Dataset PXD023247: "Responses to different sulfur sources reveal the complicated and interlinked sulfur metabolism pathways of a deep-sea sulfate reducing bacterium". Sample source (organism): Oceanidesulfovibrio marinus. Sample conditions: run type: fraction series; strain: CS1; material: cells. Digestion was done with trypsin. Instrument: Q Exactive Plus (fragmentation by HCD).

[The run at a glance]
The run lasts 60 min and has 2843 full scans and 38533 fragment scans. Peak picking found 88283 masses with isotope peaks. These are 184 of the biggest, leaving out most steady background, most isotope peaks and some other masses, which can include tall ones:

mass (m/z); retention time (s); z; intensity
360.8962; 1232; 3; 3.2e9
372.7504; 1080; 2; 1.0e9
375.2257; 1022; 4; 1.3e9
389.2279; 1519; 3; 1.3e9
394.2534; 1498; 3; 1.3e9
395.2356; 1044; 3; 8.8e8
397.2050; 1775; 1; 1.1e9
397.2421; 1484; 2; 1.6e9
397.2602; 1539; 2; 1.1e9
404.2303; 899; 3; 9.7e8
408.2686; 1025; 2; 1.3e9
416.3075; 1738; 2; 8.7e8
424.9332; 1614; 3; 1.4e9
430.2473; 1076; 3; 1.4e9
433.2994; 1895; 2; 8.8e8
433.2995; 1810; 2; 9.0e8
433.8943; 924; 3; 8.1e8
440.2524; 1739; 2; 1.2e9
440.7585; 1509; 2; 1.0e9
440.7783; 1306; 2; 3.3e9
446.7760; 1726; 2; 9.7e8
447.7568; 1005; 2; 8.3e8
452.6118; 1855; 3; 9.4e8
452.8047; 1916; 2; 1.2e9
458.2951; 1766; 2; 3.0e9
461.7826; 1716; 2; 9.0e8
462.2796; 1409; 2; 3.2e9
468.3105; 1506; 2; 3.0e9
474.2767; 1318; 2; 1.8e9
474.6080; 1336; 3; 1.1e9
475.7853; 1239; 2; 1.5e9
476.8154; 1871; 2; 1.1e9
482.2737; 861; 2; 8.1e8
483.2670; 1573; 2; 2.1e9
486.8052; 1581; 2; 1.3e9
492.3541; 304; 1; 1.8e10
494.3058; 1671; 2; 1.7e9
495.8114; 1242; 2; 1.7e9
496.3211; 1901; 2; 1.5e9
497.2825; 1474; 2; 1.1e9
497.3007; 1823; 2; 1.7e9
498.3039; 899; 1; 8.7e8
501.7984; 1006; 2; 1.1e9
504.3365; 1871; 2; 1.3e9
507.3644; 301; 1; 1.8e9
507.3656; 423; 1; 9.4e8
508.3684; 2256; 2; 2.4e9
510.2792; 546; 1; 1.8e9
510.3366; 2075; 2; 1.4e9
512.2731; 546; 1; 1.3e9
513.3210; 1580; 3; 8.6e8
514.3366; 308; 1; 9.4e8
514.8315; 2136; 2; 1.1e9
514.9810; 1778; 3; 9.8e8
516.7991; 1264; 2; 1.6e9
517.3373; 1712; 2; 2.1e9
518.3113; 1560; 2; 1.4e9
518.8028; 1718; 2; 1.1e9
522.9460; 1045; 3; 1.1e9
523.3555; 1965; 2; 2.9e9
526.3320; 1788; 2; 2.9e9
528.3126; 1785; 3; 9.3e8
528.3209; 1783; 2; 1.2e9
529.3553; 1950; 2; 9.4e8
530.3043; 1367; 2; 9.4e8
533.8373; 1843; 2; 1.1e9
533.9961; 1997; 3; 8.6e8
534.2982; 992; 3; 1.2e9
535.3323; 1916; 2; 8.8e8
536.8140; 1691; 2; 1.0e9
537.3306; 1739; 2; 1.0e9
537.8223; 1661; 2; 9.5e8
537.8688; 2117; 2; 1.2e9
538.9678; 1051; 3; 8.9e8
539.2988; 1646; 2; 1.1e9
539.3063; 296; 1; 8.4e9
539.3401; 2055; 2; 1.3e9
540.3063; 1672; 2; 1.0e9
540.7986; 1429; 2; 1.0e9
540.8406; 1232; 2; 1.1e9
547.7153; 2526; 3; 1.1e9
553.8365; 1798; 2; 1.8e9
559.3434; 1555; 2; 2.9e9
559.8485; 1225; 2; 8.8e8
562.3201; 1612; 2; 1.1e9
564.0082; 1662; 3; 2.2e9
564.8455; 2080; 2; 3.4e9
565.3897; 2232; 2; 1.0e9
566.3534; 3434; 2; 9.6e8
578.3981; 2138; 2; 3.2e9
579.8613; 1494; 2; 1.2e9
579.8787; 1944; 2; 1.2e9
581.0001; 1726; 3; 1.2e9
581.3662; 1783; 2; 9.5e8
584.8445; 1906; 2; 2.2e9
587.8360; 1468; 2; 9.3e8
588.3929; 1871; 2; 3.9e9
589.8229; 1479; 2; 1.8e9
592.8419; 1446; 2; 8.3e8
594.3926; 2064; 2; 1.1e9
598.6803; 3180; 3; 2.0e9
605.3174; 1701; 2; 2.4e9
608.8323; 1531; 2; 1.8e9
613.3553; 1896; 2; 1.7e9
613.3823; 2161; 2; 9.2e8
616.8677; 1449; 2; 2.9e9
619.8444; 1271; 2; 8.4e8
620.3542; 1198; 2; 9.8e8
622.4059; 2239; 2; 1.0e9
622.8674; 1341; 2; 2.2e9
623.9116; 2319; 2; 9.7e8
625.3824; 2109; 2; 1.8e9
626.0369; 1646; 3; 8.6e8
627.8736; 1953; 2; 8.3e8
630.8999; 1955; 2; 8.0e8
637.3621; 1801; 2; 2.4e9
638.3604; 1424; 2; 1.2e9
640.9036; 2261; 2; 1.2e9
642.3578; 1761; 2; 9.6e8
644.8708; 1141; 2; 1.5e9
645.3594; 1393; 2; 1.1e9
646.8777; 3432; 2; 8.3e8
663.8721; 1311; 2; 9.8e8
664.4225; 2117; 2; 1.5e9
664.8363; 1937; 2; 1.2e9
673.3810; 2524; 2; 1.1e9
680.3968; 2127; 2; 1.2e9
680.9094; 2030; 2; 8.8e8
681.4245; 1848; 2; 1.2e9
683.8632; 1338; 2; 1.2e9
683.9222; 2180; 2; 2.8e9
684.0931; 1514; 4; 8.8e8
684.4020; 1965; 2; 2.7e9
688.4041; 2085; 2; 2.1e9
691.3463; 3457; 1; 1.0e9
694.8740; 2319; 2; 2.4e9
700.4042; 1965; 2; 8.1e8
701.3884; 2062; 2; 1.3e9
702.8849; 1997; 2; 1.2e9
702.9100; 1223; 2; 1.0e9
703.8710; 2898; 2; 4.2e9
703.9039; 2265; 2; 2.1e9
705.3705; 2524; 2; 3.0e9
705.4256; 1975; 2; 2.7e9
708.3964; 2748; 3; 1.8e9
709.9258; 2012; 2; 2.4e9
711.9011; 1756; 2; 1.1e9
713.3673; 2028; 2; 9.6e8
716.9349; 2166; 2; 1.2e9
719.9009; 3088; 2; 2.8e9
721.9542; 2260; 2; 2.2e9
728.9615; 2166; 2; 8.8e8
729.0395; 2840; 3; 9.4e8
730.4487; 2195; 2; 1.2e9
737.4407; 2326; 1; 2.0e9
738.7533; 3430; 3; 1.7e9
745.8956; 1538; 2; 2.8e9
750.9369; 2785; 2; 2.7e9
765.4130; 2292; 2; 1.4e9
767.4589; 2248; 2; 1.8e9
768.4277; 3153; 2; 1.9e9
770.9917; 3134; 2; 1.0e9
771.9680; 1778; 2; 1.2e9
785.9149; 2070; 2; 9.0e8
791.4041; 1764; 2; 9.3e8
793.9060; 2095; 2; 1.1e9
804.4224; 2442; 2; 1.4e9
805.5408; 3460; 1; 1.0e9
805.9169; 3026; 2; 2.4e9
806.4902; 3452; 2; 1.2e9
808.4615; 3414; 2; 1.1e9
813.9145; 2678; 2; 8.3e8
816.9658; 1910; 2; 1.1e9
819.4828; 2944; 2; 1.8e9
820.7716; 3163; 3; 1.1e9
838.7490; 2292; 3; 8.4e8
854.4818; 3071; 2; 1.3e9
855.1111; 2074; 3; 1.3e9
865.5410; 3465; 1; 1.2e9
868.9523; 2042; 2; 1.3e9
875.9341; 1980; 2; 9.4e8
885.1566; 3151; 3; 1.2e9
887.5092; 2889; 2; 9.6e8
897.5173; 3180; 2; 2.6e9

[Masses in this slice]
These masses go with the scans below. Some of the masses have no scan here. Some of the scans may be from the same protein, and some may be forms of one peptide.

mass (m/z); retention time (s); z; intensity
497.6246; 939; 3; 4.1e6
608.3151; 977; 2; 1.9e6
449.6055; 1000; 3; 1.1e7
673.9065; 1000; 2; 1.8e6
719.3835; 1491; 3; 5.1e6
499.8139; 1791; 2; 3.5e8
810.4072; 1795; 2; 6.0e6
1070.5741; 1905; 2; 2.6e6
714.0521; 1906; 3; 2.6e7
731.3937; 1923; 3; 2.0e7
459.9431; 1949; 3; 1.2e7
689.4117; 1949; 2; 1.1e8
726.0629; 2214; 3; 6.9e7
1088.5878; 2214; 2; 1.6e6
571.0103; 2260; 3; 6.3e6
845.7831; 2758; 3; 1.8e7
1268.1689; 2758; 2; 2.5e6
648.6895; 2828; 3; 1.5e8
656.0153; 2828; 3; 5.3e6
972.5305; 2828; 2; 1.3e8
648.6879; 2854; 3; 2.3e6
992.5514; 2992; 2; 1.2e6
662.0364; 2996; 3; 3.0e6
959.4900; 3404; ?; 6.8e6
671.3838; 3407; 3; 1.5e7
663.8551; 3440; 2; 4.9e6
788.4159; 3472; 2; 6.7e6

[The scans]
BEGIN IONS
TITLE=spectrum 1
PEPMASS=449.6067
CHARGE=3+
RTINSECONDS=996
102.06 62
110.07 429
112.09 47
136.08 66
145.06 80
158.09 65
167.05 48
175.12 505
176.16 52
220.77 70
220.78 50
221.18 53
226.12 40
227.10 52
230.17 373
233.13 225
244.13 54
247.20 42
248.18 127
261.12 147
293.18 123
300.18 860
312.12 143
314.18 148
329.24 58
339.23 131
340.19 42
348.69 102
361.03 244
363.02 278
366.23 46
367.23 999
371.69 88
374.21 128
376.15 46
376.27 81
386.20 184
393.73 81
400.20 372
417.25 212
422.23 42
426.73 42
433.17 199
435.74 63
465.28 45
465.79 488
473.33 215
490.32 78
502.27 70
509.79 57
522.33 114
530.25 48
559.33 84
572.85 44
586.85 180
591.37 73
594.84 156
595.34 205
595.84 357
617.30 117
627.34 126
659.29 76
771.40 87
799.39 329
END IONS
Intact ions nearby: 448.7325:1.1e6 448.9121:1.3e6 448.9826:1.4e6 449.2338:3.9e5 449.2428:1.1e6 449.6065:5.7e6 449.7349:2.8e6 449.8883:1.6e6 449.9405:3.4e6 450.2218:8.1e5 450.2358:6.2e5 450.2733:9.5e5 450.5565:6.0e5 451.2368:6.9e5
Peak assignments: 175.12 (y1) | 417.25 (y3) | 509.79 (y6²⁺) | 329.24 (b1) | 465.79 (b4²⁺) | 522.33 (b5²⁺) | 586.85 (b6²⁺) | 158.09 (y1-NH3) | 102.06 (imm E) | 112.09 (imm R-NH3) | 230.17 (tag ion)
Match: [+229.1629]-VK[+229.1629]EDIER
Confidence: probable, 85%
Not ruled out: none of these [unlikely, 15%]
From: Chaperone protein ClpB (clpB, A0ABX6NDD3)

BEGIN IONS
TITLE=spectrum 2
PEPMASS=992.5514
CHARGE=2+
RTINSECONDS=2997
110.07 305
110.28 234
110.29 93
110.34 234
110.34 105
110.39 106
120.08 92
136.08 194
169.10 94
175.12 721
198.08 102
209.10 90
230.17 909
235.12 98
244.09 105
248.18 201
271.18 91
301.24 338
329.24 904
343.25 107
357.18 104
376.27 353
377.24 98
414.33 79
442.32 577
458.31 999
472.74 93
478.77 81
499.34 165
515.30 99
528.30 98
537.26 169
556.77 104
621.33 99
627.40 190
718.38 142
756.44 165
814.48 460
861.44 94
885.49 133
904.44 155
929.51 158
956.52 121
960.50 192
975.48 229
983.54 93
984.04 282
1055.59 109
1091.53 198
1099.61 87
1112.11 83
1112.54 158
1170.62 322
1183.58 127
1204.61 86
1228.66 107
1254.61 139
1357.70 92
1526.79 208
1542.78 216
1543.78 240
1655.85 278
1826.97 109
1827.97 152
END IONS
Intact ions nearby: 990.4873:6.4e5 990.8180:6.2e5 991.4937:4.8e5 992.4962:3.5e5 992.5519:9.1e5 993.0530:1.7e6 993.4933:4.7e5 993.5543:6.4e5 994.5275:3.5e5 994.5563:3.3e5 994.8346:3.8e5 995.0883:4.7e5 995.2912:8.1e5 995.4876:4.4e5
Peak assignments: 175.12 (y1) | 458.31 (y4) | 814.48 (y8) | 929.51 (y9) | 1099.61 (y11) | 1228.66 (y12) | 1357.70 (y13) | 1542.78 (y15) | 1655.85 (y16) | 329.24 (b1) | 442.32 (b2) | 499.34 (b3) | 627.40 (b4) | 756.44 (b5) | 885.49 (b6) | 956.52 (b7) | 1055.59 (b8) | 1170.62 (b9) | 1526.79 (b13) | 271.18 (y2-NH3) | 301.24 (a1) | 414.33 (a2) | 983.54 (precursor-H2O²⁺) | 984.04 (precursor-NH3²⁺) | 357.18 (int. AVN[+0.9840]A) | 230.17 (tag ion) | 1543.78 (y15 isotope)
Match: [+229.1629]-VIGQEEAVN[+0.9840]AVADAVIR
Confidence: confident, 99%
From: Chaperone protein ClpB (clpB, A0ABX6NDD3)

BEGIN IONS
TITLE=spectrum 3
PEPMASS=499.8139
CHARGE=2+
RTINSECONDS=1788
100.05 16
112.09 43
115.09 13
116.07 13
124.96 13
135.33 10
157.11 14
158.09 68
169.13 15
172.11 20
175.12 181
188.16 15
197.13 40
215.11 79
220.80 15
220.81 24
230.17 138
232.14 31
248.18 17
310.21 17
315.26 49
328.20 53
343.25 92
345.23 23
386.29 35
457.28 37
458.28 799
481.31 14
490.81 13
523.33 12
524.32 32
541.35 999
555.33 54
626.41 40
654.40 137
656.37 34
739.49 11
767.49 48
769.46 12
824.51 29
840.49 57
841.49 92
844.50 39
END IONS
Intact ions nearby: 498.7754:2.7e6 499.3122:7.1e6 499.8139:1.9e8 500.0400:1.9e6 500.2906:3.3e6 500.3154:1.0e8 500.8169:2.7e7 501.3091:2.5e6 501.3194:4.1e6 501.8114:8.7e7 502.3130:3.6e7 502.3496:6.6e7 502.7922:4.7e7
Peak assignments: 175.12 (y1) | 232.14 (y2) | 345.23 (y3) | 541.35 (y5) | 656.37 (y6) | 343.25 (b1) | 458.28 (b2) | 555.33 (b3) | 654.40 (b4) | 767.49 (b5) | 824.51 (b6) | 157.11 (y1-H2O) | 158.09 (y1-NH3) | 215.11 (y2-NH3) | 328.20 (y3-NH3) | 524.32 (y5-NH3) | 315.26 (a1) | 626.41 (a4) | 739.49 (a5) | 490.81 (precursor-H2O²⁺) | 169.13 (int. PV-CO) | 197.13 (int. PV) | 310.21 (int. PVI) | 112.09 (imm R-NH3) | 230.17 (tag ion)
Match: [+229.1629]-LDPVIGR
Confidence: confident, 99%
From: Chaperone protein ClpB (clpB, A0ABX6NDD3)

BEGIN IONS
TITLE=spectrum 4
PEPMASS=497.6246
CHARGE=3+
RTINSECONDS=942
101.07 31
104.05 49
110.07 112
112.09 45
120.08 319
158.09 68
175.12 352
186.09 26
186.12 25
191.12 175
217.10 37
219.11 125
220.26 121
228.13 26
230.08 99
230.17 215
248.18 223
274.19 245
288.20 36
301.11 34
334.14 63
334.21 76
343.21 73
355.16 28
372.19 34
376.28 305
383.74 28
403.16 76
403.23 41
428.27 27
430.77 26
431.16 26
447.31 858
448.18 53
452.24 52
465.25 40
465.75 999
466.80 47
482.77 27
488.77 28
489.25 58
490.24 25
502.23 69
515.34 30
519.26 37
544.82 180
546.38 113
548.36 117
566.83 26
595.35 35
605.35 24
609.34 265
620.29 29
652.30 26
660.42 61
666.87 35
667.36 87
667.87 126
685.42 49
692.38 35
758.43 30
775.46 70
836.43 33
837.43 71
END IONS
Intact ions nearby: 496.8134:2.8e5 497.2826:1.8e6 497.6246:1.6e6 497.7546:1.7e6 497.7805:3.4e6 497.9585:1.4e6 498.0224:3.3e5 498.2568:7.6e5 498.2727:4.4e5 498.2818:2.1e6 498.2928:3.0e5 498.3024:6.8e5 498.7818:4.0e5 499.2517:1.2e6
Peak assignments: 175.12 (y1) | 274.19 (y2) | 403.23 (y3) | 566.83 (y8²⁺) | 430.77 (b4²⁺) | 544.82 (b6²⁺) | 609.34 (b7²⁺) | 158.09 (y1-NH3) | 112.09 (imm R-NH3) | 230.17 (tag ion)
Match: [+229.1629]-EK[+229.1629]GSIDEVR
Confidence: confident, 99%
From: Chaperone protein ClpB (clpB, A0ABX6NDD3)
Likely also present: [+229.1629]-DGSMTGQQVAVHTAK[+229.1629] (4+, m/z 497.77): 376.28 (y1) | 447.31 (y2) | 489.25 (b3) | 548.36 (y3) | 620.29 (b4) | 685.42 (y4)

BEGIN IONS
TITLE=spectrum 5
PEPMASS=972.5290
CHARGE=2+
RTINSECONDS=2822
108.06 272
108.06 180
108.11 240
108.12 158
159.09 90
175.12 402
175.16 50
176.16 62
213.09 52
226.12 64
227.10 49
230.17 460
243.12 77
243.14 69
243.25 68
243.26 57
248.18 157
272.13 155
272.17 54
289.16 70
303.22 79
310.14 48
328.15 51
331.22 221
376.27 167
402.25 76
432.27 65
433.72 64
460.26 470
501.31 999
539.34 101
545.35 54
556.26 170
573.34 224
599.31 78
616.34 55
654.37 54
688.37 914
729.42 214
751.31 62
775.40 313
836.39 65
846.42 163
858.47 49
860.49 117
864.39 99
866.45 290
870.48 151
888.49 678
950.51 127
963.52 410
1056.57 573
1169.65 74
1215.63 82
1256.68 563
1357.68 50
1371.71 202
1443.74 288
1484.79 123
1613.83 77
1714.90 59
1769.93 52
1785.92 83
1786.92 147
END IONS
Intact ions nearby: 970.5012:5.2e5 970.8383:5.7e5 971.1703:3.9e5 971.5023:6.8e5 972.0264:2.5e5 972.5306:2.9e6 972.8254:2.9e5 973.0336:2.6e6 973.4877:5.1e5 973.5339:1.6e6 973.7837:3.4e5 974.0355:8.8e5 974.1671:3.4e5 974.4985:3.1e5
Peak assignments: 175.12 (y1) | 289.16 (y2) | 402.25 (y3) | 501.31 (y4) | 616.34 (y5) | 729.42 (y6) | 858.47 (y7) | 1056.57 (y9) | 1169.65 (y10) | 1256.68 (y11) | 1371.71 (y12) | 1484.79 (y13) | 1613.83 (y14) | 331.22 (b1) | 460.26 (b2) | 573.34 (b3) | 688.37 (b4) | 775.40 (b5) | 888.49 (b6) | 1215.63 (b9) | 1443.74 (b11) | 1769.93 (b14) | 272.13 (y2-NH3) | 599.31 (y5-NH3) | 870.48 (b6-H2O) | 303.22 (a1) | 432.27 (a2) | 545.35 (a3) | 860.49 (a6) | 963.52 (precursor-H2O²⁺) | 310.14 (int. PTE-H2O) | 328.15 (int. PTE) | 556.26 (int. PTELD) | 230.17 (tag ion)
Match: [+229.1629]-TEIDSLPTELDVINR
Confidence: confident, 99%
From: Chaperone protein ClpB (clpB, A0ABX6NDD3)

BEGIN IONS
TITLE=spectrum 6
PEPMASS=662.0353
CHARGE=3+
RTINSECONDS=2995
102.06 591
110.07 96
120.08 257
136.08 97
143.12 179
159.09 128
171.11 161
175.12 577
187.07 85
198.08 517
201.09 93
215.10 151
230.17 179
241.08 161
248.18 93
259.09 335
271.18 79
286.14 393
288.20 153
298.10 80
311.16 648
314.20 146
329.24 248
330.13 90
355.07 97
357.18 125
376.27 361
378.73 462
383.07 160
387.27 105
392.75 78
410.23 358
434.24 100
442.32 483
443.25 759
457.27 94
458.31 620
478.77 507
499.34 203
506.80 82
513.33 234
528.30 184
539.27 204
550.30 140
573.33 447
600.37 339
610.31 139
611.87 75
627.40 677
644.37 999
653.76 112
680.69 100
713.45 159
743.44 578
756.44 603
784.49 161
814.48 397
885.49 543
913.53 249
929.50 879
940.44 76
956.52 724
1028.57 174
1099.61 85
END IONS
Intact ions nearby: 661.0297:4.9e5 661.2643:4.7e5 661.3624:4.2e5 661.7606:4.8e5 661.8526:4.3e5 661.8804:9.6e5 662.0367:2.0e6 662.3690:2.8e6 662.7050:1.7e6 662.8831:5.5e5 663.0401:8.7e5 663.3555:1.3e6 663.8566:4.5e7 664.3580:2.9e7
Same neutral mass as scan 2, in a different charge state and at about the same time. The peaks in common include that scan's b5, b6, b7, y1, y4, y8, y9 and y11.
Peak assignments: 175.12 (y1) | 288.20 (y2) | 387.27 (y3) | 458.31 (y4) | 573.33 (y5) | 644.37 (y6) | 743.44 (y7) | 814.48 (y8) | 929.50 (y9) | 1028.57 (y10) | 1099.61 (y11) | 329.24 (b1) | 442.32 (b2) | 499.34 (b3) | 627.40 (b4) | 756.44 (b5) | 885.49 (b6) | 956.52 (b7) | 271.18 (y2-NH3) | 143.12 (int. IG-CO) | 171.11 (int. IG) | 187.07 (int. N[+0.9840]A) | 201.09 (int. EA) | 215.10 (int. VN[+0.9840]) | 241.08 (int. EE-H2O) | 259.09 (int. EE) | 286.14 (int. AVN[+0.9840]) | 330.13 (int. EEA) | 357.18 (int. AVN[+0.9840]A) | 102.06 (imm E) | 230.17 (tag ion)
Match: [+229.1629]-VIGQEEAVN[+0.9840]AVADAVIR
Confidence: confident, 99%
From: Chaperone protein ClpB (clpB, A0ABX6NDD3)

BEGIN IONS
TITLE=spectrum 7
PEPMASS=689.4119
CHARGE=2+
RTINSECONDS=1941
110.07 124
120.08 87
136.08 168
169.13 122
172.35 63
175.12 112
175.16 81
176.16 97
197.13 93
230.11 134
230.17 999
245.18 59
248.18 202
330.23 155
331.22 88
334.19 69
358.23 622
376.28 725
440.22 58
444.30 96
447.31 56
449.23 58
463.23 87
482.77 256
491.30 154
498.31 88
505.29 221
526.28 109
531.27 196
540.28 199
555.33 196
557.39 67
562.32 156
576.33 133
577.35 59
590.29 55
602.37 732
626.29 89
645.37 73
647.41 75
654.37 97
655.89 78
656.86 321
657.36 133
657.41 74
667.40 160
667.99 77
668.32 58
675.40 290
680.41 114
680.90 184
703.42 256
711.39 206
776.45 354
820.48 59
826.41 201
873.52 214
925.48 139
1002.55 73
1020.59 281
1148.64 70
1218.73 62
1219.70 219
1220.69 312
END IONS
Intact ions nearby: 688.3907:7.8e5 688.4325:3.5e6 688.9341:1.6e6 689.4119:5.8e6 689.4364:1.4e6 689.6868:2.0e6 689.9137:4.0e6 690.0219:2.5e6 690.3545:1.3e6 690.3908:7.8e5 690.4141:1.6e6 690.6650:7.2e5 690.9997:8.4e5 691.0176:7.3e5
Peak assignments: 376.28 (y1) | 602.37 (y3) | 703.42 (y4) | 873.52 (y6) | 1020.59 (y7) | 358.23 (b1) | 505.29 (b2) | 562.32 (b3) | 675.40 (b4) | 776.45 (b5) | 1002.55 (b7) | 330.23 (a1) | 647.41 (a4) | 680.41 (precursor-H2O²⁺) | 680.90 (precursor-NH3²⁺) | 120.08 (imm F) | 230.17 (tag ion)
Match: [+229.1629]-QFGLTPEK[+229.1629]
Confidence: confident, 99%
From: Chaperone protein ClpB (clpB, A0ABX6NDD3)

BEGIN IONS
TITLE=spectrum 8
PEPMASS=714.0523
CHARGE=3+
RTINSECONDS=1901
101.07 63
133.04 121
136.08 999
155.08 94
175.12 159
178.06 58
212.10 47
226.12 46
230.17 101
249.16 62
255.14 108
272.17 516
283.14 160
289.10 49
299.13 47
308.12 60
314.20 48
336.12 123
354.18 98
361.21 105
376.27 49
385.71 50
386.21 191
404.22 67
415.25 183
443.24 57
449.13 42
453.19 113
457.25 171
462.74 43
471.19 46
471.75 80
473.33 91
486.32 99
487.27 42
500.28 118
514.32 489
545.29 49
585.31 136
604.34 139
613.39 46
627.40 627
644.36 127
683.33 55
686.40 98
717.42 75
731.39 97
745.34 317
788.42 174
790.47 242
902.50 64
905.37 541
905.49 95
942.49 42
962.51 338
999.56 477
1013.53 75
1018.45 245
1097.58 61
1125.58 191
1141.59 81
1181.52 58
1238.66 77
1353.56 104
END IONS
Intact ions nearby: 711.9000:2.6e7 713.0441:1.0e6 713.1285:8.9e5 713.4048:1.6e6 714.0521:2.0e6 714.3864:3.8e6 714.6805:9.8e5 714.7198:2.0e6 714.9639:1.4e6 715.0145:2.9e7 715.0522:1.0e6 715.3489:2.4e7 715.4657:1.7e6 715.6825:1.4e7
Peak assignments: 175.12 (y1) | 404.22 (y3) | 604.34 (y5) | 717.42 (y6) | 902.50 (y8) | 999.56 (y9) | 500.28 (y9²⁺) | 361.21 (b1) | 545.29 (b3) | 644.36 (b4) | 731.39 (b5) | 788.42 (b6) | 942.49 (b8) | 1013.53 (b9) | 1141.59 (b10) | 386.21 (y3-H2O) | 443.24 (y8-NH3²⁺) | 212.10 (int. GPG) | 226.12 (int. PGA) | 283.14 (int. QPG) | 299.13 (int. SGPG) | 354.18 (int. PGAQ) | 101.07 (imm Q) | 230.17 (tag ion)
Match: [+229.1629]-MPSVSGPGAQPGQITVTQR
Confidence: confident, 99%
From: Chaperone protein ClpB (clpB, A0ABX6NDD3)
Likely also present: [+229.1629]-GQVLYNGYLC[+57.0215]C[+57.0215]QANPR (3+, m/z 714.69): 272.17 (y2) | 415.25 (b2) | 457.25 (y4) | 514.32 (b3) | 585.31 (y5) | 627.40 (b4) | 745.34 (y6) | 790.47 (b5) | 905.37 (y7) | 1018.45 (y8) | 1181.52 (y9)

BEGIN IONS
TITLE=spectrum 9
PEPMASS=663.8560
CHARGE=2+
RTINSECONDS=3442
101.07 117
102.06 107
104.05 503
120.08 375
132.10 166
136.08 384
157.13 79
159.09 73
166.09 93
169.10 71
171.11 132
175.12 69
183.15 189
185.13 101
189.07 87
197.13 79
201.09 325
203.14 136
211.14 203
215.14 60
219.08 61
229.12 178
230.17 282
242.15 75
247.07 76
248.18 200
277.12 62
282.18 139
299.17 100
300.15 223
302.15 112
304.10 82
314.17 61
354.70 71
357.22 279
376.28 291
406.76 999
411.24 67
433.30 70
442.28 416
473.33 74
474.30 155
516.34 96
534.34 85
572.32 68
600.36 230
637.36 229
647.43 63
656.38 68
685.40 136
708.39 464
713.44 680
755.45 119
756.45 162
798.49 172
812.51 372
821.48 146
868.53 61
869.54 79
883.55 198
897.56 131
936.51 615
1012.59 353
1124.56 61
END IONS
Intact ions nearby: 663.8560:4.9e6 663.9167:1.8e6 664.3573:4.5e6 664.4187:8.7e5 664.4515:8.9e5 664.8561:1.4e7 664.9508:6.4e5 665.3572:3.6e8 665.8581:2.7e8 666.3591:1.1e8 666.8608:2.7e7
Peak assignments: 132.10 (y1) | 203.14 (y2) | 474.30 (b2) | 637.36 (b3) | 708.39 (b4) | 821.48 (b5) | 936.51 (b6) | 1124.56 (b8) | 185.13 (y2-H2O) | 242.15 (y3-H2O) | 300.15 (int. ALD) | 304.10 (int. DMG) | 104.05 (imm M) | 136.08 (imm Y) | 230.17 (tag ion)
Match: [+229.1629]-MIYALDMGAL
Confidence: confident, 99%
From: Chaperone protein ClpB (clpB, A0ABX6NDD3)

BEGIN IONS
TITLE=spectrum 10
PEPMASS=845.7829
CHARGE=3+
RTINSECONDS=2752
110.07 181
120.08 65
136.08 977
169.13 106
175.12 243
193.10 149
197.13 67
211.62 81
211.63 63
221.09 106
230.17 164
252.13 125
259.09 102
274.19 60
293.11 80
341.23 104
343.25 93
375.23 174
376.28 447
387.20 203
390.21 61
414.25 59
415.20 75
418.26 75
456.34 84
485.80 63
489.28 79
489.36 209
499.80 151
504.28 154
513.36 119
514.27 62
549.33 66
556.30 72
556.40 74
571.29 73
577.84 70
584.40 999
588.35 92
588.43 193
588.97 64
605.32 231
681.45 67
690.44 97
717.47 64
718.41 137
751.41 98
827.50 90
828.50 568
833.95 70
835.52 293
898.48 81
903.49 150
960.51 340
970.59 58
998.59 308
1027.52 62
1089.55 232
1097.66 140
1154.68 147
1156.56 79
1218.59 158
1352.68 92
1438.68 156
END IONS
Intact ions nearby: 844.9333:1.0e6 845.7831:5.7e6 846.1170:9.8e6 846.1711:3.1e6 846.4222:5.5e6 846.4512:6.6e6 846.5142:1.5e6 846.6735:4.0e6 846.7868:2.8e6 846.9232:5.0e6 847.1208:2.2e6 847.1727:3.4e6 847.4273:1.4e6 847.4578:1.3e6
Peak assignments: 175.12 (y1) | 274.19 (y2) | 375.23 (y3) | 504.28 (y4) | 605.32 (y5) | 718.41 (y6) | 903.49 (y8) | 960.51 (y9) | 1089.55 (y10) | 1218.59 (y11) | 1438.68 (y13) | 343.25 (b1) | 456.34 (b2) | 513.36 (b3) | 584.40 (b4) | 681.45 (b5) | 835.52 (b7) | 998.59 (b8) | 1097.66 (b9) | 1154.68 (b10) | 556.40 (a4) | 970.59 (a8) | 193.10 (int. GY-CO) | 221.09 (int. GY) | 252.13 (int. PPG) | 259.09 (int. EE) | 293.11 (int. YE) | 415.20 (int. PPGY) | 514.27 (int. PPGYV) | 571.29 (int. PPGYVG) | 136.08 (imm Y) | 230.17 (tag ion)
Match: [+229.1629]-LIGAPPGYVGYEEGGQLTETVR
Confidence: confident, 99%
From: Chaperone protein ClpB (clpB, A0ABX6NDD3)

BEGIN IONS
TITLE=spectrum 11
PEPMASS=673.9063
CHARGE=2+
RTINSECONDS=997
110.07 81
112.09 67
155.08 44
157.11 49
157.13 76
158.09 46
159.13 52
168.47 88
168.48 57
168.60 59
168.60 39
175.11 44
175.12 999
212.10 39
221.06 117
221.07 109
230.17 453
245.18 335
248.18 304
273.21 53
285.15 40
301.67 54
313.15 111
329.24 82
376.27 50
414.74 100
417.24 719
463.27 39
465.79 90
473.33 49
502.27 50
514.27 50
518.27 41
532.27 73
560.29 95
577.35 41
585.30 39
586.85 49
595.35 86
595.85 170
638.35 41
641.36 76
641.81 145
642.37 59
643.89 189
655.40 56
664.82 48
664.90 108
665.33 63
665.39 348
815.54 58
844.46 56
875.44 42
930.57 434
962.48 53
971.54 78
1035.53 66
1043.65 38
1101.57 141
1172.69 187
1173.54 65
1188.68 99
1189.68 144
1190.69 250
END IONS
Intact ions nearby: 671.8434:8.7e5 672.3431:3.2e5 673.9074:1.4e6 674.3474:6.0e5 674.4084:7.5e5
Same neutral mass as scan 1, in a different charge state and at about the same time. Shared peaks include that scan's b1, b4²⁺, b6²⁺, y1 and y3.
Peak assignments: 175.12 (y1) | 417.24 (y3) | 532.27 (y4) | 329.24 (b1) | 815.54 (b3) | 930.57 (b4) | 465.79 (b4²⁺) | 1043.65 (b5) | 1172.69 (b6) | 586.85 (b6²⁺) | 157.11 (y1-H2O) | 158.09 (y1-NH3) | 664.90 (precursor-H2O²⁺) | 665.39 (precursor-NH3²⁺) | 112.09 (imm R-NH3) | 230.17 (tag ion)
Match: [+229.1629]-VK[+229.1629]EDIER
Confidence: confident, 98%
From: Chaperone protein ClpB (clpB, A0ABX6NDD3)

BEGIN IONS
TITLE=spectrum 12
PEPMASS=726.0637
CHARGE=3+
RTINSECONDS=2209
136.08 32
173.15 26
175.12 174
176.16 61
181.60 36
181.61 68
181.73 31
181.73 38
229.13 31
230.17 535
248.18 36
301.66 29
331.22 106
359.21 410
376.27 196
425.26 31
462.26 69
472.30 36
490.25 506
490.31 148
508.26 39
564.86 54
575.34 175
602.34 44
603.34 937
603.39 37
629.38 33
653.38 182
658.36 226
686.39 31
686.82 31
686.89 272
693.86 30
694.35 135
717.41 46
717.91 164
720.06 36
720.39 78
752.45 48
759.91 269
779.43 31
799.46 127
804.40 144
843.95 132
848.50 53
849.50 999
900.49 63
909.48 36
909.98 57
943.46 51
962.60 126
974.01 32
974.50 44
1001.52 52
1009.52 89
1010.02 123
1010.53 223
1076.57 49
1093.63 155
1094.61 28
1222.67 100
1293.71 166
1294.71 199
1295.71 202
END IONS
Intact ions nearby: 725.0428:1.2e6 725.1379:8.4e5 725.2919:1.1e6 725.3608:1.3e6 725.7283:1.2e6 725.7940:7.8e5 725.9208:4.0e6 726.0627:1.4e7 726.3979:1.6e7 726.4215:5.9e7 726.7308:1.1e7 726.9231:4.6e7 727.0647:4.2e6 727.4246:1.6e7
Peak assignments: 175.12 (y1) | 804.40 (y7) | 759.91 (y11²⁺) | 909.48 (y14²⁺) | 359.21 (b1) | 472.30 (b2) | 658.36 (b4) | 564.86 (b6²⁺) | 629.38 (b7²⁺) | 686.89 (b8²⁺) | 779.43 (b10²⁺) | 843.95 (b11²⁺) | 900.49 (b12²⁺) | 1001.52 (b14²⁺) | 229.13 (y2-NH3) | 331.22 (a1) | 720.06 (precursor-H2O³⁺) | 720.39 (precursor-NH3³⁺) | 602.34 (int. K[+229.1629]ED) | 230.17 (tag ion) | 909.98 (y14²⁺ isotope)
Match: [+229.1629]-ELADLK[+229.1629]EDQGELMAR
Confidence: confident, 99%
From: Chaperone protein ClpB (clpB, A0ABX6NDD3)

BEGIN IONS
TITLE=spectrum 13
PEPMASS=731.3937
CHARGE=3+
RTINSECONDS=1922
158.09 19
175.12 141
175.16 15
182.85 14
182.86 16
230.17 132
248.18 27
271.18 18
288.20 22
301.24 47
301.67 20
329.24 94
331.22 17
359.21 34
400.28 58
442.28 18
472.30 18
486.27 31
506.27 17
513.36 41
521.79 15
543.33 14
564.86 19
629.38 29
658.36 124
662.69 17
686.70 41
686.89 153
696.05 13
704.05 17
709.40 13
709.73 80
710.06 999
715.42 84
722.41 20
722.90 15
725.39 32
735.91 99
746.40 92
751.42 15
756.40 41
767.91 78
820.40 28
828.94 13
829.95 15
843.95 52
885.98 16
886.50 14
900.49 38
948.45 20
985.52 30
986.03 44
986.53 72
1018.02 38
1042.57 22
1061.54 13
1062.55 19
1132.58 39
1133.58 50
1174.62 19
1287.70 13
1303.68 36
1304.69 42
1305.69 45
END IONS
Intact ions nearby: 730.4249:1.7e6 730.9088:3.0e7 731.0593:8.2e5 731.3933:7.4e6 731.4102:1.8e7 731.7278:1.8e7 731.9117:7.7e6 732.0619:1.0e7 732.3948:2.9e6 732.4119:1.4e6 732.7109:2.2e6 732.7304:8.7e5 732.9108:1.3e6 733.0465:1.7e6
Compared with scan 12, this peptide measures about 15.99 Da heavier. The peaks in common include scan 12's b2, b4, b6²⁺, b7²⁺, b8²⁺, b11²⁺, b12²⁺ and y1. Shifted by that mass, divided by the ion's charge: that scan's y7 to 820.40, y11²⁺ to 767.91.
Peak assignments: 175.12 (y1) | 506.27 (y4) | 820.40 (y7) | 767.91 (y11²⁺) | 359.21 (b1) | 472.30 (b2) | 543.33 (b3) | 658.36 (b4) | 564.86 (b6²⁺) | 629.38 (b7²⁺) | 686.89 (b8²⁺) | 843.95 (b11²⁺) | 900.49 (b12²⁺) | 158.09 (y1-NH3) | 442.28 (y4-CH4SO) | 756.40 (y7-CH4SO) | 735.91 (y11-CH4SO²⁺) | 331.22 (a1) | 710.06 (precursor-CH4SO³⁺) | 725.39 (precursor-H2O³⁺) | 230.17 (tag ion)
Match: [+229.1629]-ELADLK[+229.1629]EDQGELM[+15.9949]AR
Confidence: confident, 99%
From: Chaperone protein ClpB (clpB, A0ABX6NDD3)
Likely also present: [+229.1629]-VALSDGQAAMIR (2+, m/z 730.91): 288.20 (y2) | 400.28 (b2) | 513.36 (b3) | 715.42 (b5) | 746.40 (y7) | 948.45 (y9) | 1042.57 (b9) | 1061.54 (y10) | 1132.58 (y11)

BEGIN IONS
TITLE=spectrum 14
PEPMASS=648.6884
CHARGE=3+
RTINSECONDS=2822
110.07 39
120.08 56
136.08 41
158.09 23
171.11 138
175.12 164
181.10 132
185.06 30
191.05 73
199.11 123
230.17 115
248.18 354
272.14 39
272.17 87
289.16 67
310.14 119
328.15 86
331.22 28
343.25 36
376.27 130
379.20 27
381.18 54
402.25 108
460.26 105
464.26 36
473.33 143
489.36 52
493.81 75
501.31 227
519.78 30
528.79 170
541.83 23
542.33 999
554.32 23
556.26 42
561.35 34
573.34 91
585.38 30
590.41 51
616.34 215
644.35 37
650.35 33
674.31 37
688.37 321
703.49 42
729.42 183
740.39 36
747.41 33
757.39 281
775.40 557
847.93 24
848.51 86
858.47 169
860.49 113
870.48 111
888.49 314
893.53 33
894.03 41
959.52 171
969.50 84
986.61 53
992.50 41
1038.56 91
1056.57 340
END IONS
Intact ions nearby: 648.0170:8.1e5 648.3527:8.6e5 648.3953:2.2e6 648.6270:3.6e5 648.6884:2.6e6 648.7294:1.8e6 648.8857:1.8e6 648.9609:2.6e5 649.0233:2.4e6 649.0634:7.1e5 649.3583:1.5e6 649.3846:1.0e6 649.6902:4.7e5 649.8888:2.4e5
Same neutral mass as scan 5, in a different charge state and at about the same time. Recurring here: scan 5's y1, y2, y3, y4, y5, y6, y7 and y9.
Peak assignments: 175.12 (y1) | 289.16 (y2) | 402.25 (y3) | 501.31 (y4) | 616.34 (y5) | 729.42 (y6) | 858.47 (y7) | 959.52 (y8) | 1056.57 (y9) | 528.79 (y9²⁺) | 331.22 (b1) | 460.26 (b2) | 573.34 (b3) | 688.37 (b4) | 775.40 (b5) | 888.49 (b6) | 158.09 (y1-NH3) | 272.14 (y2-NH3) | 1038.56 (y9-H2O) | 519.78 (y9-H2O²⁺) | 757.39 (b5-H2O) | 870.48 (b6-H2O) | 747.41 (a5) | 860.49 (a6) | 171.11 (int. PT-CO) | 181.10 (int. PT-H2O) | 199.11 (int. PT) | 310.14 (int. PTE-H2O) | 328.15 (int. PTE) | 556.26 (int. PTELD) | 230.17 (tag ion)
Match: [+229.1629]-TEIDSLPTELDVINR
Confidence: confident, 99%
From: Chaperone protein ClpB (clpB, A0ABX6NDD3)

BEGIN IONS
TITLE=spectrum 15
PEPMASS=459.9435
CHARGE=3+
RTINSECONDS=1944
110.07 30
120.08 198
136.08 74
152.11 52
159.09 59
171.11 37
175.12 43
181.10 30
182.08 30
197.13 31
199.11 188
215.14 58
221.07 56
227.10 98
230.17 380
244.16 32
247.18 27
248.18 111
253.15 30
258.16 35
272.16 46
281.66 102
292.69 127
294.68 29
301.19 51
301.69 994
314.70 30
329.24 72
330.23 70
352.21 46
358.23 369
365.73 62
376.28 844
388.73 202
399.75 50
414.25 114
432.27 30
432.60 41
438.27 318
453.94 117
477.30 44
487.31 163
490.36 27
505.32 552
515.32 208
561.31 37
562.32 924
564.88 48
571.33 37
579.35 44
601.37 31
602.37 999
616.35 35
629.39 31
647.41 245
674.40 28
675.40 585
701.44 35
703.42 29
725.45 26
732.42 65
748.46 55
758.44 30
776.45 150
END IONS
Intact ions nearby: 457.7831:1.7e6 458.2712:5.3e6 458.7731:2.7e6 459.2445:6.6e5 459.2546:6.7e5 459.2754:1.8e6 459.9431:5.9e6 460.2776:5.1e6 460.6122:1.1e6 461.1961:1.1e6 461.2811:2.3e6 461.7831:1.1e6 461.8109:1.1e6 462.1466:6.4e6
Same neutral mass as scan 7, in a different charge state and at about the same time. Shared peaks include scan 7's b1, b3, b4, b5, y1, y3 and y4.
Peak assignments: 376.28 (y1) | 505.32 (y2) | 602.37 (y3) | 301.69 (y3²⁺) | 703.42 (y4) | 352.21 (y4²⁺) | 358.23 (b1) | 562.32 (b3) | 675.40 (b4) | 776.45 (b5) | 487.31 (y2-H2O) | 399.75 (y5-H2O²⁺) | 758.44 (b5-H2O) | 330.23 (a1) | 477.30 (a2) | 647.41 (a4) | 748.46 (a5) | 453.94 (precursor-H2O³⁺) | 171.11 (int. GL) | 181.10 (int. TP-H2O) | 197.13 (int. LT-H2O) | 199.11 (int. TP) | 215.14 (int. LT) | 227.10 (int. PE) | 272.16 (int. GLT) | 120.08 (imm F) | 230.17 (tag ion)
Match: [+229.1629]-QFGLTPEK[+229.1629]
Confidence: confident, 99%
From: Chaperone protein ClpB (clpB, A0ABX6NDD3)

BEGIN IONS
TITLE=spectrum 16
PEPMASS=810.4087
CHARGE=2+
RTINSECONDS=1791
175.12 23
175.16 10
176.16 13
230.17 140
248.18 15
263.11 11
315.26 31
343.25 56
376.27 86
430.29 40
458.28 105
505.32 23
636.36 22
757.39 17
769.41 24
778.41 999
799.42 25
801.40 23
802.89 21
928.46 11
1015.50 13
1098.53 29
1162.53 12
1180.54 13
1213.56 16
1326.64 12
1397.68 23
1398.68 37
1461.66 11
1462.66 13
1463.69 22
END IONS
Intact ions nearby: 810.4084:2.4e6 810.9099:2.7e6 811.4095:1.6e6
Peak assignments: 376.27 (y1) | 505.32 (y2) | 636.36 (y3) | 799.42 (y4) | 928.46 (y5) | 1015.50 (y6) | 1162.53 (y7) | 343.25 (b1) | 458.28 (b2) | 1098.53 (y7-CH4SO) | 1213.56 (y8-CH4SO) | 757.39 (b5-CH4SO) | 1180.54 (b8-CH4SO) | 315.26 (a1) | 430.29 (a2) | 778.41 (precursor-CH4SO²⁺) | 801.40 (precursor-H2O²⁺) | 230.17 (tag ion)
Match: [+229.1629]-LDM[+15.9949]SEYMEK[+229.1629]
Confidence: confident, 99%
From: Chaperone protein ClpB (clpB, A0ABX6NDD3)

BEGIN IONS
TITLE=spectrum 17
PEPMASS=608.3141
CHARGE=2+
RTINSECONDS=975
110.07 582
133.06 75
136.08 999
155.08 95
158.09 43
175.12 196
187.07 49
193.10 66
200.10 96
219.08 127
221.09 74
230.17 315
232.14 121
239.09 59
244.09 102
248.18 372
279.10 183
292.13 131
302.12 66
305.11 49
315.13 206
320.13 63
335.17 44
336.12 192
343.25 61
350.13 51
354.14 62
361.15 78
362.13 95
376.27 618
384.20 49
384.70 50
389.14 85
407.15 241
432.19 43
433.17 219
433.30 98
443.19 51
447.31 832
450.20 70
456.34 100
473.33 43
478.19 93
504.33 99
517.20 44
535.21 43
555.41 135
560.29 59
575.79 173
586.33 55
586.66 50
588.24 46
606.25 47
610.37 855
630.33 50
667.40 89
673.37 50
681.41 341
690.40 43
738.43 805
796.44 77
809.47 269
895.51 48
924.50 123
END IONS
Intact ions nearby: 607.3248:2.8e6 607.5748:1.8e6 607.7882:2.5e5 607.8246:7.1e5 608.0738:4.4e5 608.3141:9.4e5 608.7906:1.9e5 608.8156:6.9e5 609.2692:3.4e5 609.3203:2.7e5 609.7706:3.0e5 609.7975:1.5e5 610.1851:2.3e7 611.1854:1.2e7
Peak assignments: 376.27 (y1) | 447.31 (y2) | 610.37 (y3) | 681.41 (y4) | 738.43 (y5) | 809.47 (y6) | 924.50 (y7) | 292.13 (b3) | 407.15 (b4) | 478.19 (b5) | 535.21 (b6) | 606.25 (b7) | 389.14 (b4-H2O) | 517.20 (b6-H2O) | 588.24 (b7-H2O) | 450.20 (a5) | 187.07 (int. DA) | 193.10 (int. GY-CO) | 200.10 (int. AGA) | 221.09 (int. GY) | 244.09 (int. DAG) | 279.10 (int. YD) | 315.13 (int. DAGA) | 336.12 (int. GYD) | 350.13 (int. YDA) | 136.08 (imm Y) | 230.17 (tag ion)
Match: AGYDAGAYAK[+229.1629]
Confidence: confident, 99%
From: Chaperone protein ClpB (clpB, A0ABX6NDD3)

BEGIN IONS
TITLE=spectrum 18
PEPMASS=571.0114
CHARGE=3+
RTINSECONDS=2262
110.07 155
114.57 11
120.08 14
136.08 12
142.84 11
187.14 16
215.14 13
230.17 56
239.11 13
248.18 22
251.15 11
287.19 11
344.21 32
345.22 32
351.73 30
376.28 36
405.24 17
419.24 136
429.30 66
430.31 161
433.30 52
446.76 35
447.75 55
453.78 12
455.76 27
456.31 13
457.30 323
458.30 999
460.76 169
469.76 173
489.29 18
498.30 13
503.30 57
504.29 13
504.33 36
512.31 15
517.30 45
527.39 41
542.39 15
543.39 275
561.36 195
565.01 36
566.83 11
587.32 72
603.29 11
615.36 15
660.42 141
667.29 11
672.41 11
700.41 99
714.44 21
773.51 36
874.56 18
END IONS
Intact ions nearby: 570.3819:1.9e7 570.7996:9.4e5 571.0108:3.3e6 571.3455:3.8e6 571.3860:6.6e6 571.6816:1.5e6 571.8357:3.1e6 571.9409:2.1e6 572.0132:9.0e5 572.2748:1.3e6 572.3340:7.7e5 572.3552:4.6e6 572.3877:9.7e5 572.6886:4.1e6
Peak assignments: 376.28 (y1) | 433.30 (y2) | 504.33 (y3) | 561.36 (y4) | 660.42 (y5) | 773.51 (y6) | 874.56 (y7) | 587.32 (b3) | 700.41 (b4) | 419.24 (b5²⁺) | 469.76 (b6²⁺) | 460.76 (b6-H2O²⁺) | 517.30 (b7-H2O²⁺) | 566.83 (b8-H2O²⁺) | 672.41 (a4) | 565.01 (precursor-H2O³⁺) | 110.07 (imm H) | 230.17 (tag ion)
Match: [+229.1629]-IDEIHTIVGAGK[+229.1629]
Confidence: confident, 99%
From: Chaperone protein ClpB (clpB, A0ABX6NDD3)

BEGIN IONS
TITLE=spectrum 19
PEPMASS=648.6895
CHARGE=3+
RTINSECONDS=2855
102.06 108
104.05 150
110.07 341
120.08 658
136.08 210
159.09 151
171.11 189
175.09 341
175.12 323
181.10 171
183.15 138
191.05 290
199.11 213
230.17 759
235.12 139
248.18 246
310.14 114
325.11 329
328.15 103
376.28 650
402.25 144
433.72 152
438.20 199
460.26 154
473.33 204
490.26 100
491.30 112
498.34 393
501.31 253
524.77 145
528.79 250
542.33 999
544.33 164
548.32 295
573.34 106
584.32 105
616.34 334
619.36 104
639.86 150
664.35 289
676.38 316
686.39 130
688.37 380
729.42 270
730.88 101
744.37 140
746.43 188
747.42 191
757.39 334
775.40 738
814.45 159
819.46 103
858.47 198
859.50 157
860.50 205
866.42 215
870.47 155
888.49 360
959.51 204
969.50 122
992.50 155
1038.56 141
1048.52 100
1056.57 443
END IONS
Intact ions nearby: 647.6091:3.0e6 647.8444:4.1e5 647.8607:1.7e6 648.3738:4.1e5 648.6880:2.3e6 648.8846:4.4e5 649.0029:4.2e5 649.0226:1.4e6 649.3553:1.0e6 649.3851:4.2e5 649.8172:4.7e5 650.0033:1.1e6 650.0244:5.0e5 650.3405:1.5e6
Same neutral mass as scan 5, in a different charge state. Recurring here: scan 5's b6, y1, y3, y4, y5, y6, y7 and y9.
Peak assignments: 175.12 (y1) | 402.25 (y3) | 501.31 (y4) | 616.34 (y5) | 729.42 (y6) | 858.47 (y7) | 959.51 (y8) | 1056.57 (y9) | 528.79 (y9²⁺) | 460.26 (b2) | 573.34 (b3) | 688.37 (b4) | 775.40 (b5) | 888.49 (b6) | 1038.56 (y9-H2O) | 757.39 (b5-H2O) | 870.47 (b6-H2O) | 860.50 (a6) | 310.14 (int. PTE-H2O) | 328.15 (int. PTE) | 102.06 (imm E) | 230.17 (tag ion)
Match: [+229.1629]-TEIDSLPTELDVINR
Confidence: confident, 99%
From: Chaperone protein ClpB (clpB, A0ABX6NDD3)

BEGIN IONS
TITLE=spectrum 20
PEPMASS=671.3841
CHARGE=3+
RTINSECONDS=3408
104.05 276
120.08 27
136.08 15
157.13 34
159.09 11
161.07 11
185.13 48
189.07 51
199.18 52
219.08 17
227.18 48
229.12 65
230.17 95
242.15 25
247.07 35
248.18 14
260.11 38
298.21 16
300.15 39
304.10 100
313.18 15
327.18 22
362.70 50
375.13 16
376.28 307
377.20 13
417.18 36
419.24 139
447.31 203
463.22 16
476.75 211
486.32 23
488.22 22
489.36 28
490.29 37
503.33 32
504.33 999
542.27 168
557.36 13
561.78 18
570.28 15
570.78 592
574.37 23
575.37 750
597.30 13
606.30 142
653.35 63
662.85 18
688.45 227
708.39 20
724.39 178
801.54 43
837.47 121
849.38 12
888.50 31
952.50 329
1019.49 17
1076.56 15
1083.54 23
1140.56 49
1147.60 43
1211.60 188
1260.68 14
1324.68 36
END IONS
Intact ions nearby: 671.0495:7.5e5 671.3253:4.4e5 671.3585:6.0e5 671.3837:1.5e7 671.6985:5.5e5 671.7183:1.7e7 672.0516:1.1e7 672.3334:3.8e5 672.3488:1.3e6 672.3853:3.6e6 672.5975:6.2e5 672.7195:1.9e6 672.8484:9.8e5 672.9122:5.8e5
Peak assignments: 376.28 (y1) | 447.31 (y2) | 504.33 (y3) | 575.37 (y4) | 688.45 (y5) | 801.54 (y6) | 377.20 (b1) | 490.29 (b2) | 653.35 (b3) | 724.39 (b4) | 837.47 (b5) | 952.50 (b6) | 1083.54 (b7) | 1140.56 (b8) | 1211.60 (b9) | 1324.68 (b10) | 486.32 (y3-H2O) | 557.36 (y4-H2O) | 888.50 (b6-CH4SO) | 1076.56 (b8-CH4SO) | 1147.60 (b9-CH4SO) | 1260.68 (b10-CH4SO) | 157.13 (int. AL-CO) | 161.07 (int. MG-CO) | 185.13 (int. AL) | 189.07 (int. MG) | 199.18 (int. LI-CO) | 219.08 (int. DM-CO) | 227.18 (int. LI) | 229.12 (int. LD) | 242.15 (int. GAL) | 247.07 (int. DM) | 260.11 (int. MGA) | 298.21 (int. ALI) | 300.15 (int. ALD) | 304.10 (int. DMG) | 313.18 (int. IAGA) | 375.13 (int. DMGA) | 417.18 (int. LDMG) | 463.22 (int. YALD) | 104.05 (imm M) | 136.08 (imm Y) | 230.17 (tag ion)
Match: [+229.1629]-M[+15.9949]IYALDMGALIAGAK[+229.1629]
Confidence: confident, 99%
From: Chaperone protein ClpB (clpB, A0ABX6NDD3)

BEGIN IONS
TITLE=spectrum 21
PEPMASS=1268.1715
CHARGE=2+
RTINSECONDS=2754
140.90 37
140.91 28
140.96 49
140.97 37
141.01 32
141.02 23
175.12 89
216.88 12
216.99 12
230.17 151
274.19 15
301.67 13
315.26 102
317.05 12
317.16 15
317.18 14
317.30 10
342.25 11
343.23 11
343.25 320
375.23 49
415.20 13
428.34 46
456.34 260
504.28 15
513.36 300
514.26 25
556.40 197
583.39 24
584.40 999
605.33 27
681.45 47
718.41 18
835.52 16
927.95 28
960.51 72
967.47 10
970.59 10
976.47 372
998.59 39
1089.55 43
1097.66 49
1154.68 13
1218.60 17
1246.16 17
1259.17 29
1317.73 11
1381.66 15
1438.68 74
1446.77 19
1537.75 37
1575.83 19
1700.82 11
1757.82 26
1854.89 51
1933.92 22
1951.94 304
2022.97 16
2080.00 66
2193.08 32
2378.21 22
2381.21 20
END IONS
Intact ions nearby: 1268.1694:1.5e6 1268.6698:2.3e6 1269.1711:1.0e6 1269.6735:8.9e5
Same neutral mass as scan 10, in a different charge state and at about the same time. The peaks in common include scan 10's y3, y4, y5, y6, y9, y10, y11 and y13.
Peak assignments: 175.12 (y1) | 274.19 (y2) | 375.23 (y3) | 504.28 (y4) | 605.33 (y5) | 718.41 (y6) | 960.51 (y9) | 1089.55 (y10) | 1218.60 (y11) | 1381.66 (y12) | 1438.68 (y13) | 1537.75 (y14) | 1700.82 (y15) | 1757.82 (y16) | 1854.89 (y17) | 927.95 (y17²⁺) | 1951.94 (y18) | 976.47 (y18²⁺) | 2022.97 (y19) | 2080.00 (y20) | 2193.08 (y21) | 343.25 (b1) | 456.34 (b2) | 513.36 (b3) | 584.40 (b4) | 681.45 (b5) | 835.52 (b7) | 998.59 (b8) | 1097.66 (b9) | 1154.68 (b10) | 1317.73 (b11) | 1446.77 (b12) | 1575.83 (b13) | 1933.92 (y18-H2O) | 967.47 (y18-H2O²⁺) | 315.26 (a1) | 428.34 (a2) | 556.40 (a4) | 970.59 (a8) | 1259.17 (precursor-H2O²⁺) | 415.20 (int. PPGY) | 514.26 (int. PPGYV) | 230.17 (tag ion)
Match: [+229.1629]-LIGAPPGYVGYEEGGQLTETVR
Confidence: confident, 99%
From: Chaperone protein ClpB (clpB, A0ABX6NDD3)

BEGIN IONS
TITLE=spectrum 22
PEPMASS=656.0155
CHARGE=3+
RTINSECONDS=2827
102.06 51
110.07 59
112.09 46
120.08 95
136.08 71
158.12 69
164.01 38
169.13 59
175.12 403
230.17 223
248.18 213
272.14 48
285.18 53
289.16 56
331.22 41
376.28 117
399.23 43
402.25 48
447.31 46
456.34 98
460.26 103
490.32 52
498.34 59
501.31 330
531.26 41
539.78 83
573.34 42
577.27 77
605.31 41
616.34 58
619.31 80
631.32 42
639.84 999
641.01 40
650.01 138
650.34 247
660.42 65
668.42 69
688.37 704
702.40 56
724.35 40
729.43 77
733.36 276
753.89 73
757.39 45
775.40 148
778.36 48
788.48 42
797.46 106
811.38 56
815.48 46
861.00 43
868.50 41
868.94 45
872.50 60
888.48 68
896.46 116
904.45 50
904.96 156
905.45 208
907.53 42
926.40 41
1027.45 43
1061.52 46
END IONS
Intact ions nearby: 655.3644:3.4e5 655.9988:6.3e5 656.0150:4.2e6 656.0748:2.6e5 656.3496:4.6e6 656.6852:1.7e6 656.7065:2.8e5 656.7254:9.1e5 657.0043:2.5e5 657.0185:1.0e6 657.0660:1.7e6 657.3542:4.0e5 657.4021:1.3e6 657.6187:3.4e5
Relative to scan 19, the neutral mass is about 21.98 Da heavier. Shared peaks include scan 19's b4, b5, b6, y1, y3, y4, y5 and y6. Moved by the same mass, divided by the ion's charge: scan 19's y9²⁺ to 539.78.
Peak assignments: 175.12 (y1) | 289.16 (y2) | 402.25 (y3) | 501.31 (y4) | 616.34 (y5) | 729.43 (y6) | 539.78 (y9²⁺) | 639.84 (y11²⁺) | 753.89 (y13²⁺) | 331.22 (b1) | 460.26 (b2) | 573.34 (b3) | 688.37 (b4) | 775.40 (b5) | 888.48 (b6) | 272.14 (y2-NH3) | 1061.52 (y9-NH3) | 531.26 (y9-NH3²⁺) | 631.32 (y11-NH3²⁺) | 757.39 (b5-H2O) | 650.01 (precursor-H2O³⁺) | 650.34 (precursor-NH3³⁺) | 102.06 (imm E) | 112.09 (imm R-NH3) | 230.17 (tag ion)
Match: [+229.1629]-TEIDSLPTELDVINR plus a sodium ion in place of a proton (+21.982 Da), site not determined
Confidence: probable, 90%
From: Chaperone protein ClpB (clpB, A0ABX6NDD3)

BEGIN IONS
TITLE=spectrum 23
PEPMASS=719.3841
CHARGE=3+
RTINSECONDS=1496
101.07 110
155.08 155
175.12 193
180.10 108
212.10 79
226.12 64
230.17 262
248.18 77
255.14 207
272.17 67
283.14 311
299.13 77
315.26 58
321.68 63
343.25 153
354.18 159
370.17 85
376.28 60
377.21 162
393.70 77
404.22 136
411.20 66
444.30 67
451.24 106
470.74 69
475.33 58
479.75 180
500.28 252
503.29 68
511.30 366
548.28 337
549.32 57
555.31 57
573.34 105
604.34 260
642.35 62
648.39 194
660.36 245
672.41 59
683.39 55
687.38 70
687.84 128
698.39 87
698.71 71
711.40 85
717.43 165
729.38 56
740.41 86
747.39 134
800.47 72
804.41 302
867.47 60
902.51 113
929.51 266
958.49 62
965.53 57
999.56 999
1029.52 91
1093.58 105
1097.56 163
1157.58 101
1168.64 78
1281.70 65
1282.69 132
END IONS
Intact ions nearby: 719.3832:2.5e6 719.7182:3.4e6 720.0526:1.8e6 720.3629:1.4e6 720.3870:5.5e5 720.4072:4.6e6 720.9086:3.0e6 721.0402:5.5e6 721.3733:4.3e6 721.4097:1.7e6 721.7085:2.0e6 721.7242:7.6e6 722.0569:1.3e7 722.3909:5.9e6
Compared with scan 8, the neutral mass is about 16.00 Da heavier. Recurring here: that scan's y1, y3, y5, y6, y8, y9 and y9²⁺. Shifted by that mass: that scan's b1 to 377.21, b4 to 660.36, b5 to 747.39, b6 to 804.41, b8 to 958.49.
Peak assignments: 175.12 (y1) | 404.22 (y3) | 503.29 (y4) | 604.34 (y5) | 717.43 (y6) | 902.51 (y8) | 999.56 (y9) | 500.28 (y9²⁺) | 377.21 (b1) | 660.36 (b4) | 747.39 (b5) | 804.41 (b6) | 958.49 (b8) | 1029.52 (b9) | 1157.58 (b10) | 555.31 (y10-H2O²⁺) | 642.35 (b4-H2O) | 683.39 (b5-CH4SO) | 729.38 (b5-H2O) | 740.41 (b6-CH4SO) | 965.53 (b9-CH4SO) | 1093.58 (b10-CH4SO) | 212.10 (int. GPG) | 226.12 (int. PGA) | 283.14 (int. QPG) | 299.13 (int. SGPG) | 354.18 (int. PGAQ) | 411.20 (int. QPGQ) | 101.07 (imm Q) | 230.17 (tag ion)
Match: [+229.1629]-M[+15.9949]PSVSGPGAQPGQITVTQR
Confidence: confident, 99%
From: Chaperone protein ClpB (clpB, A0ABX6NDD3)

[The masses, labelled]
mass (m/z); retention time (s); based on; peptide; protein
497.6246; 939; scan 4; [+229.1629]-EK[+229.1629]GSIDEVR; clpB
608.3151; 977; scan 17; AGYDAGAYAK[+229.1629]; clpB
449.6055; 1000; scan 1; [+229.1629]-VK[+229.1629]EDIER; clpB
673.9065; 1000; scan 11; [+229.1629]-VK[+229.1629]EDIER; clpB
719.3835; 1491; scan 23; [+229.1629]-M[+15.9949]PSVSGPGAQPGQITVTQR; clpB
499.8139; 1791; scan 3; [+229.1629]-LDPVIGR; clpB
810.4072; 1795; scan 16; [+229.1629]-LDM[+15.9949]SEYMEK[+229.1629]; clpB
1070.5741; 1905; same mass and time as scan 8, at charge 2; [+229.1629]-MPSVSGPGAQPGQITVTQR; clpB
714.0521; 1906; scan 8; [+229.1629]-MPSVSGPGAQPGQITVTQR; clpB
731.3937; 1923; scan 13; [+229.1629]-ELADLK[+229.1629]EDQGELM[+15.9949]AR; clpB
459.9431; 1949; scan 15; [+229.1629]-QFGLTPEK[+229.1629]; clpB
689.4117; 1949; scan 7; [+229.1629]-QFGLTPEK[+229.1629]; clpB
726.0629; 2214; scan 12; [+229.1629]-ELADLK[+229.1629]EDQGELMAR; clpB
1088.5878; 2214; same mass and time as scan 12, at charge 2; [+229.1629]-ELADLK[+229.1629]EDQGELMAR; clpB
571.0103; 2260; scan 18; [+229.1629]-IDEIHTIVGAGK[+229.1629]; clpB
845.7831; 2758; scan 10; [+229.1629]-LIGAPPGYVGYEEGGQLTETVR; clpB
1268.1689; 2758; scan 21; [+229.1629]-LIGAPPGYVGYEEGGQLTETVR; clpB
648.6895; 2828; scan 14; [+229.1629]-TEIDSLPTELDVINR; clpB
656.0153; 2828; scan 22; [+229.1629]-TEIDSLPTELDVINR with a sodium ion in place of a proton (+21.982 Da); the site is not settled; clpB
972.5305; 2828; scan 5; [+229.1629]-TEIDSLPTELDVINR; clpB
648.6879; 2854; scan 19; [+229.1629]-TEIDSLPTELDVINR; clpB
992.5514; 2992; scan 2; [+229.1629]-VIGQEEAVN[+0.9840]AVADAVIR; clpB
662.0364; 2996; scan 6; [+229.1629]-VIGQEEAVN[+0.9840]AVADAVIR; clpB
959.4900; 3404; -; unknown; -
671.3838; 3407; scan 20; [+229.1629]-M[+15.9949]IYALDMGALIAGAK[+229.1629]; clpB
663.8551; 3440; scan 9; [+229.1629]-MIYALDMGAL; clpB
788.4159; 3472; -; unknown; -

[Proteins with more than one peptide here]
- Scans 1, 2, 3, 4, 5, 6, 7, 8, 9, 10, 11, 12, 13, 14, 15, 16, 17, 18, 19, 20, 21, 22 and 23: 14 peptides of Chaperone protein ClpB (clpB, A0ABX6NDD3). These scans cover residues 53-62, 71-89, 133-140, 182-188, 241-255, 282-293, 408-422, 452-466, 470-478, 480-486, 582-598, 644-652 and 658-679 of its 884 residues.